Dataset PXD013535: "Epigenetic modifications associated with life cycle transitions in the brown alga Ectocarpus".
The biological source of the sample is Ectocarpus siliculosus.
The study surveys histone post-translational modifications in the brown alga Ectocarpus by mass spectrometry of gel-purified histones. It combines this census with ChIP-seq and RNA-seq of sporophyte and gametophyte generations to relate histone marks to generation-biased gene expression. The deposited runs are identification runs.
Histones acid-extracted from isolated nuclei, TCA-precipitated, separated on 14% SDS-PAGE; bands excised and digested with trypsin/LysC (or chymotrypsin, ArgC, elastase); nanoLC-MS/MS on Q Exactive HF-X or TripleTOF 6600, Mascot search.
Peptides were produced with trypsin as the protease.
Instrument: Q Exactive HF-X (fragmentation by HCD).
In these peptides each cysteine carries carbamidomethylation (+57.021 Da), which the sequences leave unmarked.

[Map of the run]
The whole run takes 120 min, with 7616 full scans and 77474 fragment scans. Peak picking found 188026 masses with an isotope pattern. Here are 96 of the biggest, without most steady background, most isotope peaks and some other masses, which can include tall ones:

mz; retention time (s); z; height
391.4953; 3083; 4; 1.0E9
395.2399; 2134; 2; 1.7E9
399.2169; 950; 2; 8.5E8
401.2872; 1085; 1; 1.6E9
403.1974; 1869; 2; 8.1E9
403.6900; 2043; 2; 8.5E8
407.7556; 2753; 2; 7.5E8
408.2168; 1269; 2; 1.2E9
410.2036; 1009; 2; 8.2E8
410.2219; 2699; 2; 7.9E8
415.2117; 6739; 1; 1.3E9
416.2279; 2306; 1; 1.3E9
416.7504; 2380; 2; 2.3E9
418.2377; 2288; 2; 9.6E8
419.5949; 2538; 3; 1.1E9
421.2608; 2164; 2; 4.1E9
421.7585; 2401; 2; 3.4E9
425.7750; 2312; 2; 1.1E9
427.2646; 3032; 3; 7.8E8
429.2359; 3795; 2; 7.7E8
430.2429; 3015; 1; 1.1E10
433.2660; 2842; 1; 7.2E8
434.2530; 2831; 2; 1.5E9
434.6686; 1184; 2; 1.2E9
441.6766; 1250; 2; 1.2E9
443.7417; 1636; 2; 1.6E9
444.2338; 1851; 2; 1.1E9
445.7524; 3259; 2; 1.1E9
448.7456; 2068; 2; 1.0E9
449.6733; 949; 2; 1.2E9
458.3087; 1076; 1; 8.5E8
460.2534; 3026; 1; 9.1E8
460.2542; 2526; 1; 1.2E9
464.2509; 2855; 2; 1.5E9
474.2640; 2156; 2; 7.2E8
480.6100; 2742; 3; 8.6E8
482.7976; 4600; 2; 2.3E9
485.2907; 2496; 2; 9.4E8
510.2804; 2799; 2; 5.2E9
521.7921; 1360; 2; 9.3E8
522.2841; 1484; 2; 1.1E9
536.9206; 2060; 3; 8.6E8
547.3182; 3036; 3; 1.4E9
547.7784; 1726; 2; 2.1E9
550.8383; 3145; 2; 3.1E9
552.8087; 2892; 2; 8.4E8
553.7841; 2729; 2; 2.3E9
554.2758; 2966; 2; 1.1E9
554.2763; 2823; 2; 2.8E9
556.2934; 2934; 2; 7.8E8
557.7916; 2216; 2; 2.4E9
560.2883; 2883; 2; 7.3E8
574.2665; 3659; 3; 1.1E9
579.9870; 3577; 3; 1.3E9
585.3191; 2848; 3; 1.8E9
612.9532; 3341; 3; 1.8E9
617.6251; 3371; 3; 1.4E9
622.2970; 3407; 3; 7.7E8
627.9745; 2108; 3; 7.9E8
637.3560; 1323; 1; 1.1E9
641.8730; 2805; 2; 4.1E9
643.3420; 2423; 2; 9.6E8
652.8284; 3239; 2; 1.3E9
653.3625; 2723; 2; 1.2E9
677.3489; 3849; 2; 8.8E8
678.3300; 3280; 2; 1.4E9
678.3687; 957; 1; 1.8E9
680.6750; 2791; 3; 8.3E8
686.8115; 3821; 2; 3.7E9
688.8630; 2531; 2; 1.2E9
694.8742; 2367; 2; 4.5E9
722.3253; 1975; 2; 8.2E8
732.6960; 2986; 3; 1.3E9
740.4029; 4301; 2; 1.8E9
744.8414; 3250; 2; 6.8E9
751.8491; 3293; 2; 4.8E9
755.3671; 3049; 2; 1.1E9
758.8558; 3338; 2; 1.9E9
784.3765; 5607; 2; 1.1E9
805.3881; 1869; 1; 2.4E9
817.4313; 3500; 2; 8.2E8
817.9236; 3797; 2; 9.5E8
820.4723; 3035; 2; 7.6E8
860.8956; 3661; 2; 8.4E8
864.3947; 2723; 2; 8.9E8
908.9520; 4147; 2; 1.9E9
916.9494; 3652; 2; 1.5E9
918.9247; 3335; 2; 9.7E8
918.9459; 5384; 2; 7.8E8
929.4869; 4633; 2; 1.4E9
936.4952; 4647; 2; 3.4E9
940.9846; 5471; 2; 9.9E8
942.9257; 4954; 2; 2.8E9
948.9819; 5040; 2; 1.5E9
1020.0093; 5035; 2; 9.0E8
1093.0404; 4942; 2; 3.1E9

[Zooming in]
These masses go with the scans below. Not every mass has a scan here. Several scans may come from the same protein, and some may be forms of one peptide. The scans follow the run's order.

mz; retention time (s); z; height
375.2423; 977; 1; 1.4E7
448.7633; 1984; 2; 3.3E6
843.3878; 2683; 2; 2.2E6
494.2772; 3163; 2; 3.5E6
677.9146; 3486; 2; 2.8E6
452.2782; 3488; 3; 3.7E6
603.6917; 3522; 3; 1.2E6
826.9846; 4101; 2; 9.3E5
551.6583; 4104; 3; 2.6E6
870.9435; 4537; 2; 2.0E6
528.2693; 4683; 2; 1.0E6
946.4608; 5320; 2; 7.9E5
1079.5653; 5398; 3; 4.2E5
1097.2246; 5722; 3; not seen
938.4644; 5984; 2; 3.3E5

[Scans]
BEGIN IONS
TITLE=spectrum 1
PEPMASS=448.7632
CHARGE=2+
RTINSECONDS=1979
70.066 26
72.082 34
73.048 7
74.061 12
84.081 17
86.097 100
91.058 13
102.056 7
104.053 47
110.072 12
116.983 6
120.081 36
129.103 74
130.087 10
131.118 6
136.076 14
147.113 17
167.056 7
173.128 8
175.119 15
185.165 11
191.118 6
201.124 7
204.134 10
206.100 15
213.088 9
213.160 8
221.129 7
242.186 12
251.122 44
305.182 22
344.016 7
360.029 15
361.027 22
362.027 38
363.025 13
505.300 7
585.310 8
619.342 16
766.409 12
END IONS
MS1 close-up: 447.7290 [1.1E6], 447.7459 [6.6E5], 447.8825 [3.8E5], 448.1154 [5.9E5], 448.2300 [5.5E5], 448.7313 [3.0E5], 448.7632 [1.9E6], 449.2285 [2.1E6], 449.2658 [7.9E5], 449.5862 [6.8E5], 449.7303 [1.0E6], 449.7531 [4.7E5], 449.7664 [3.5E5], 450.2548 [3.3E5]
Fragment assignments: nothing assigned
Putative peptide: unidentified

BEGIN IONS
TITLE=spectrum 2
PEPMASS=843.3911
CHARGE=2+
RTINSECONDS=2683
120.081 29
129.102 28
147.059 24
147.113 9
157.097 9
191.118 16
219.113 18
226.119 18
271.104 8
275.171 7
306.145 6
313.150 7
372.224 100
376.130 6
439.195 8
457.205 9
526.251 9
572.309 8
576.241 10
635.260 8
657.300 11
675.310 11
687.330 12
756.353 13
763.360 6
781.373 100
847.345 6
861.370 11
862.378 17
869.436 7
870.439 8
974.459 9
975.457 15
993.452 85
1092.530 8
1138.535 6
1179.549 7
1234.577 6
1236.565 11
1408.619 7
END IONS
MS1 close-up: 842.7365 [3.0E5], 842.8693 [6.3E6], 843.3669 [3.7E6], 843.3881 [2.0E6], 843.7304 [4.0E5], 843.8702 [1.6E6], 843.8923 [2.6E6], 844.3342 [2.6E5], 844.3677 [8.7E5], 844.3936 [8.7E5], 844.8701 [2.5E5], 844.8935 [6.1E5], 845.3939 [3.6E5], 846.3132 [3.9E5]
Fragment assignments:
781.37  y7
993.45  y9
120.08  imm(F)
129.10  y1-H2O
219.11  b2
191.12  a2
675.31  b8-H2O
1236.57  y12
576.24  b7-H2O
526.25  y4
147.11  y1
1092.53  y10
1179.55  y11
763.36  y7-H2O
306.15  b3
Putative peptide: FASGSGSVPDPGTTYDK, fairly confident
Source protein: Uncharacterized Protein (Esi_0271_0039, D8LJU3)

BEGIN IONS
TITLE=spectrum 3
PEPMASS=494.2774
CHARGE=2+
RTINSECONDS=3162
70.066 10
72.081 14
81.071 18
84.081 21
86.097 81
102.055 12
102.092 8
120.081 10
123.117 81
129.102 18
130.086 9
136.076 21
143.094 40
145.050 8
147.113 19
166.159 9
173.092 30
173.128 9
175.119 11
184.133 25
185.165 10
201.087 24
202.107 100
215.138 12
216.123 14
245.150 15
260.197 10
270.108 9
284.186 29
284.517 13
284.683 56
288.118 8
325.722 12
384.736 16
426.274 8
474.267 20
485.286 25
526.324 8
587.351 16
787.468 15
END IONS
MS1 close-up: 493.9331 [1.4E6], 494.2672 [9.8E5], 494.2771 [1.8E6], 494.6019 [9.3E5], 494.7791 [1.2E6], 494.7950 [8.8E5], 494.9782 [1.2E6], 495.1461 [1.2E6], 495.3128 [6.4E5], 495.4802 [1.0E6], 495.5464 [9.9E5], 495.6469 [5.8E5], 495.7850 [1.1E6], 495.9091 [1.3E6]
Fragment assignments:
86.10  imm(L/I)
173.09  a2
201.09  b2
474.27  y4
587.35  y5
787.47  y7
102.06  imm(E)
175.12  y1
270.11  b3-H2O
288.12  b3
Putative peptide: AESLLGLER, confident
Source protein: Glutathione S-transferase putative Glutathione S-transferase (GST, D8LIX8)

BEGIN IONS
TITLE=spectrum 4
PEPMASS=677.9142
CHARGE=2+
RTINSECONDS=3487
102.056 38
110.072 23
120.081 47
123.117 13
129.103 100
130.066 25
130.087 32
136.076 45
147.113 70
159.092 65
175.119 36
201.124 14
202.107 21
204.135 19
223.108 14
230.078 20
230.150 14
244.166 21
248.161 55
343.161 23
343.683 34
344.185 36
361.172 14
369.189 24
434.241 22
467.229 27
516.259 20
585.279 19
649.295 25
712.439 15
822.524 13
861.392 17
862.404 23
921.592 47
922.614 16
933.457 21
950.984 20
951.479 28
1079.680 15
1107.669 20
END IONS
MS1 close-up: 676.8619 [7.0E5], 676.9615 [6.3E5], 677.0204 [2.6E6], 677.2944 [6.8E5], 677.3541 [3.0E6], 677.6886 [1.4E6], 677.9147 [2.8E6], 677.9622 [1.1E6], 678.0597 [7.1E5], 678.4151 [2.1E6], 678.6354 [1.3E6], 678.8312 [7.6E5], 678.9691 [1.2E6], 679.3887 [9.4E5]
Fragment assignments:
129.10  a2
147.11  y1
159.09  imm(W)
248.16  y2
921.59  b9
130.09  y1-NH3
434.24  y3
1107.67  b10
1079.68  a10
230.15  y2-H2O
822.52  b8
Putative peptide: GVVLRPSLVWTK, fairly confident
Source protein: Uncharacterized Protein (Esi_0271_0039, D8LJU3)

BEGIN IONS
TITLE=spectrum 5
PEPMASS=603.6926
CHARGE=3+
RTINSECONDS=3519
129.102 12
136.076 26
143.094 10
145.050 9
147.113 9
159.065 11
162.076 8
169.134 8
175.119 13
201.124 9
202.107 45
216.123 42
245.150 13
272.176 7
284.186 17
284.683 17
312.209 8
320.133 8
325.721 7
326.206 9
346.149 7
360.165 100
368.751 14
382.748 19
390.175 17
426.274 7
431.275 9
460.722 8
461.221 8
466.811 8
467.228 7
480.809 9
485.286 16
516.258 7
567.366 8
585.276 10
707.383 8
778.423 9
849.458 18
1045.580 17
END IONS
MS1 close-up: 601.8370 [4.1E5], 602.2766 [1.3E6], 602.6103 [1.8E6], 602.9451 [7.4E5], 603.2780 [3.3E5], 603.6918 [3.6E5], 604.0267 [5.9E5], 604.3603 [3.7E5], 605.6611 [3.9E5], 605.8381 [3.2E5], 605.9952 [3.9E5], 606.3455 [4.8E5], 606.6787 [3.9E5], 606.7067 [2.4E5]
Fragment assignments:
382.75  b7++
849.46  y8
1045.58  y10
175.12  y1
431.28  b8++
778.42  y7
480.81  b9++
326.21  b6++
707.38  y6
Putative peptide: RRPGALLPVAAFQIGSR, fairly confident
Source protein: Uncharacterized Protein (Esi_0271_0039, D8LJU3)

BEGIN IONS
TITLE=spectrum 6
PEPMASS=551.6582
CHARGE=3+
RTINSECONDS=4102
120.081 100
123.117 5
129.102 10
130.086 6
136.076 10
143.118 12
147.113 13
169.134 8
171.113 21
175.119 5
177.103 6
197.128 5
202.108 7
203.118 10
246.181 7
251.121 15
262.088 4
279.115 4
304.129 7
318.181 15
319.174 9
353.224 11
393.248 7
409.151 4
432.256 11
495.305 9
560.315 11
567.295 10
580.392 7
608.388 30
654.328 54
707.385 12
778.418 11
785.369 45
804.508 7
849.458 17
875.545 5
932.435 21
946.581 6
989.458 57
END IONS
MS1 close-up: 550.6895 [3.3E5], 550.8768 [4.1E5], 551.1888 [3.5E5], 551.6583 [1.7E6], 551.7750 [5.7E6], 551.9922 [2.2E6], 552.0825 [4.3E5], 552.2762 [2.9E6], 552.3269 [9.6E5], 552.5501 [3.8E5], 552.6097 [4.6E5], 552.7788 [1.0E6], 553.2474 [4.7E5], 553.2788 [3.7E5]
Against scan 5, the neutral mass is about 156.10 Da lighter. Shared peaks include that scan's y1, y6, y7 and y8. Shifted by that mass, divided by the ion's charge: scan 5's b8++ to 353.22 (b7++ here).
Fragment assignments:
120.08  imm(F)
608.39  b6
849.46  y8
707.39  y6
432.26  y4
353.22  b7++
778.42  y7
560.32  y5
319.17  y3
495.31  b5
804.51  b8
580.39  a6
946.58  b10
875.55  b9
175.12  y1
Putative peptide: RPGALLPVAAFQIGSR, confident
Source protein: Uncharacterized Protein (Esi_0271_0039, D8LJU3)

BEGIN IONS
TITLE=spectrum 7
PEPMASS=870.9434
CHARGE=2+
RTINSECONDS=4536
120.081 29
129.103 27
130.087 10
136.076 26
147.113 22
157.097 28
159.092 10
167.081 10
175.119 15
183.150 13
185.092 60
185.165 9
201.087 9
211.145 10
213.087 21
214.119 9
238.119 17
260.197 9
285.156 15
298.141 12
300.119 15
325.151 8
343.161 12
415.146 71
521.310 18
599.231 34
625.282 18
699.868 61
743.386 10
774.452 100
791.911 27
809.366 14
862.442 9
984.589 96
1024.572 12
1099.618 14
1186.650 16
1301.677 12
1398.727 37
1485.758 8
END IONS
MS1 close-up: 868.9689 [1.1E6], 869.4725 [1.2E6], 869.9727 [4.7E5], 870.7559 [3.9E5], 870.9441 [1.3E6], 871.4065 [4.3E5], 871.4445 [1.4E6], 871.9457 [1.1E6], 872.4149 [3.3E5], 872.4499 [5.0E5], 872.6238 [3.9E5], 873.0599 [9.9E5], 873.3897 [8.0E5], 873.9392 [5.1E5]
Fragment assignments:
774.45  y7
984.59  y9
415.15  int. PDSD
699.87  y13++
185.09  int. PS
1398.73  y13
599.23  int. PSPDSD
120.08  imm(F)
157.10  int. GV
129.10  y1-H2O
791.91  y15++
147.11  y1
213.09  int. PD
521.31  y4
625.28  int. PDSDPL
238.12  b3-H2O
1186.65  y11
300.12  int. SPD
1099.62  y10
183.15  int. PL-CO
343.16  b4
1301.68  y12
167.08  int. PS-H2O
130.09  y1-NH3
211.15  int. PL
743.39  y14++
214.12  int. VN
260.20  y2
1485.76  y14
325.15  b4-H2O
Putative peptide: GTPSPDSDPLPGVNFLK, confident
Source protein: Uncharacterized Protein (Esi_0271_0039, D8LJU3)

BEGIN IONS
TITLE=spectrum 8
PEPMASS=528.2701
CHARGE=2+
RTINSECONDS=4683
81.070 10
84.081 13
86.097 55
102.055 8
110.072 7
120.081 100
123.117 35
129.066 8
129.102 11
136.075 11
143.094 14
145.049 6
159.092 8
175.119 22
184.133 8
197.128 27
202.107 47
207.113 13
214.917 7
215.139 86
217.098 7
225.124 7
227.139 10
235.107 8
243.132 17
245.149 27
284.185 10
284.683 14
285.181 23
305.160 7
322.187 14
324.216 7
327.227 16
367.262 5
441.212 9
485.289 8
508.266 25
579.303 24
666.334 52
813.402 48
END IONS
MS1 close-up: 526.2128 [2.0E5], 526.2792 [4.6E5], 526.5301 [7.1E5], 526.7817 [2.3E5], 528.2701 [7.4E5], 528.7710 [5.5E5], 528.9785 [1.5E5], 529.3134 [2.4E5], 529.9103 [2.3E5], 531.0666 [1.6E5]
Fragment assignments:
120.08  imm(F)
215.14  a2
86.10  imm(L/I)
666.33  y5
813.40  y6
508.27  y3
579.30  y4
175.12  y1
243.13  b2
322.19  y2
207.11  int. FS-CO
102.06  a1
235.11  int. FS
159.09  imm(W)
305.16  y2-NH3
225.12  b2-H2O
217.10  int. FS-H2O
Putative peptide: EIFSAWFR, confident
Source protein: Glutathione S-transferase putative Glutathione S-transferase (GST, D8LIX8)

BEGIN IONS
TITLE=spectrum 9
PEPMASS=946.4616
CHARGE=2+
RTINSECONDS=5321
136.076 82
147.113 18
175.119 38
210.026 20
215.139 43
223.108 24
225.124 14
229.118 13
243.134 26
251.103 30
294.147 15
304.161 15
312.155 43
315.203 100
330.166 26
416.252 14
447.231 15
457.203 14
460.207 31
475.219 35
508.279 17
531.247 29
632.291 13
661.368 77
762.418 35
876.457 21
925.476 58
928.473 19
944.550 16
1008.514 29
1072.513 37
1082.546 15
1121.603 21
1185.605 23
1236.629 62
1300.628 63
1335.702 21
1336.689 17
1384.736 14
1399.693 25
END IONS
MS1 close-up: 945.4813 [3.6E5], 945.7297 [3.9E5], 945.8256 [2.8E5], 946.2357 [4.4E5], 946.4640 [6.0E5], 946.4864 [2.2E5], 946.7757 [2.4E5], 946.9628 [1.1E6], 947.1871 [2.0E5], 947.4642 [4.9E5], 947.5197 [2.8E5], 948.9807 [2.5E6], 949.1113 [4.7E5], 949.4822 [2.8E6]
Fragment assignments:
136.08  imm(Y)
661.37  y5
1300.63  y10
1236.63  y10-CH4SO
925.48  y7
215.14  a2
312.16  b3-H2O
175.12  y1
1072.51  y8
762.42  y6
475.22  b4-H2O
251.10  int. SY
1008.51  y8-CH4SO
243.13  b2
330.17  b3
1399.69  y11
223.11  int. SY-CO
1185.61  y9
1335.70  y11-CH4SO
1121.60  y9-CH4SO
304.16  y2
225.12  b2-H2O
229.12  int. DL
Putative peptide: ELSYVDLM[+15.9949]YTPFLER, confident
Source protein: Glutathione S-transferase putative Glutathione S-transferase (GST, D8LIX8)

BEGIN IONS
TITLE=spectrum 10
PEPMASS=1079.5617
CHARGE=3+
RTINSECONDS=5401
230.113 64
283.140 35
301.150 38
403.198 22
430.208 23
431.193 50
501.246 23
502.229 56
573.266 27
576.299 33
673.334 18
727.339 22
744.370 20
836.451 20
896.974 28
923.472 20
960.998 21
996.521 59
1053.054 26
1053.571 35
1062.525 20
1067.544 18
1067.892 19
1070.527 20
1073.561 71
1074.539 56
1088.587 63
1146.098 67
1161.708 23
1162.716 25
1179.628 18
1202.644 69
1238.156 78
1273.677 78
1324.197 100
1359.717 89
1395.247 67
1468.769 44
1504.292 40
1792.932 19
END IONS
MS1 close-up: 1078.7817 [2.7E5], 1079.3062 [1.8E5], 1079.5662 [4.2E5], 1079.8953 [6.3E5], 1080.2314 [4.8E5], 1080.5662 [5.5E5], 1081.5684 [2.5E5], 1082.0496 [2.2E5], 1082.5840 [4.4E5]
Fragment assignments:
1324.20  y26++
1359.72  y27++
1238.16  y24++
1273.68  y25++
1073.56  precursor-H2O+++
1202.64  y23++
1146.10  y22++
1395.25  y28++
230.11  b2
1088.59  y21++
996.52  y19++
502.23  b5-NH3
431.19  b4-NH3
1468.77  y29++
1504.29  y30++
301.15  b3
283.14  b3-H2O
576.30  y6
896.97  y17++
573.27  b6-NH3
1053.05  y20++
501.25  b5-H2O
430.21  b4-H2O
961.00  y18++
836.45  y8
744.37  b8-H2O
1792.93  y17
1179.63  y11
673.33  b7-H2O
Putative peptide: QTAFAATAALDALAQGGSQQRPFVFISAAEAK, confident
Source protein: Uncharacterized Protein (Esi_0271_0039, D8LJU3)

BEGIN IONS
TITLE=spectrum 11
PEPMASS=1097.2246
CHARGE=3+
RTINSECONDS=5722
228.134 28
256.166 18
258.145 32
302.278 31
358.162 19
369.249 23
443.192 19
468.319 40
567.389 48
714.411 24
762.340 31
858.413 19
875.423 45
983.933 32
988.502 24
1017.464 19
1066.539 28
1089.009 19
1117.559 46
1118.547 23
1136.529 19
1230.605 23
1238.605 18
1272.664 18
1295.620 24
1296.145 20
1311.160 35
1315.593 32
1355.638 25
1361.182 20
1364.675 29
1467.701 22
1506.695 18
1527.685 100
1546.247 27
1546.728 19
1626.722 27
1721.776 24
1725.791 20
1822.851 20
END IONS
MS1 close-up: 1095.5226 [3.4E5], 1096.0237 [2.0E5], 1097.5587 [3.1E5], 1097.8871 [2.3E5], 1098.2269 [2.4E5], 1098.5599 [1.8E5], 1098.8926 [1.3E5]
Fragment assignments: nothing assigned
Putative peptide: no reliable match

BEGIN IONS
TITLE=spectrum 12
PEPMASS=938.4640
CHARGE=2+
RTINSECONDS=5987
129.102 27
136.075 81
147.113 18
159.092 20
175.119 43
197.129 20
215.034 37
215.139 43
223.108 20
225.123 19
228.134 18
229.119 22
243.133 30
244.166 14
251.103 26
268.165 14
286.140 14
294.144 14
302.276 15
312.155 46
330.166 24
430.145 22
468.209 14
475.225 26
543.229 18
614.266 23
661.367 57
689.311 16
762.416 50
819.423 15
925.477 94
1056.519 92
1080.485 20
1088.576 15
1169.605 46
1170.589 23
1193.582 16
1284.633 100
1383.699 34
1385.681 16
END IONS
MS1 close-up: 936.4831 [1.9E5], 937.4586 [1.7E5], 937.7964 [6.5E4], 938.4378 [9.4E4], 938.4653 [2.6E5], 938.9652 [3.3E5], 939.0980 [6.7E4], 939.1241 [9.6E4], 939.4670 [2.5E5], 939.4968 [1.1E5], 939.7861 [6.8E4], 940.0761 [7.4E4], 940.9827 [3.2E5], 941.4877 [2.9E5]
Relative to scan 9, the neutral mass is about 16.00 Da lighter. Recurring here: that scan's b2, b3, y1, y5, y6 and y7. Moved by the same mass: scan 9's y8 to 1056.52, y9 to 1169.61, y10 to 1284.63, y11 to 1383.70.
Fragment assignments:
1284.63  y10
925.48  y7
1056.52  y8
136.08  imm(Y)
661.37  y5
762.42  y6
1169.61  y9
312.16  b3-H2O
175.12  y1
215.14  a2
1383.70  y11
243.13  b2
251.10  int. SY
330.17  b3
229.12  int. DL
223.11  int. SY-CO
225.12  b2-H2O
689.31  b6-H2O
Putative peptide: ELSYVDLMYTPFLER, confident
Source protein: Glutathione S-transferase putative Glutathione S-transferase (GST, D8LIX8)

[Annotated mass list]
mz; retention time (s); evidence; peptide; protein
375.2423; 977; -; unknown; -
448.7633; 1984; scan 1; unknown; -
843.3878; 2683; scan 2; FASGSGSVPDPGTTYDK; Uncharacterized Protein (D8LJU3)
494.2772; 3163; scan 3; AESLLGLER; GST
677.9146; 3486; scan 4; GVVLRPSLVWTK; Uncharacterized Protein (D8LJU3)
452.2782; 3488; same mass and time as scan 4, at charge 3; GVVLRPSLVWTK; Uncharacterized Protein (D8LJU3)
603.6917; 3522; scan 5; RRPGALLPVAAFQIGSR; Uncharacterized Protein (D8LJU3)
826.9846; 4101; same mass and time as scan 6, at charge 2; RPGALLPVAAFQIGSR; Uncharacterized Protein (D8LJU3)
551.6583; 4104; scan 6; RPGALLPVAAFQIGSR; Uncharacterized Protein (D8LJU3)
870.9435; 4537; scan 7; GTPSPDSDPLPGVNFLK; Uncharacterized Protein (D8LJU3)
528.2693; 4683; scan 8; EIFSAWFR; GST
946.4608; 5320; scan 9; ELSYVDLM[+15.9949]YTPFLER; GST
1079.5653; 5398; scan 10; QTAFAATAALDALAQGGSQQRPFVFISAAEAK; Uncharacterized Protein (D8LJU3)
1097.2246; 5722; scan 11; unknown; -
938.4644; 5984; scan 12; ELSYVDLMYTPFLER; GST

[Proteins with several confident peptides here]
- Scans 2, 4, 5, 6, 7 and 10: 6 peptides of Uncharacterized Protein (Esi_0271_0039, D8LJU3). These scans cover residues 55-71, 107-123, 127-158 and 196-224 of its 285 residues.
- Scans 3, 8, 9 and 12: 3 peptides of Glutathione S-transferase putative Glutathione S-transferase (GST, D8LIX8). These scans cover residues 241-257 and 292-306 of its 330 residues.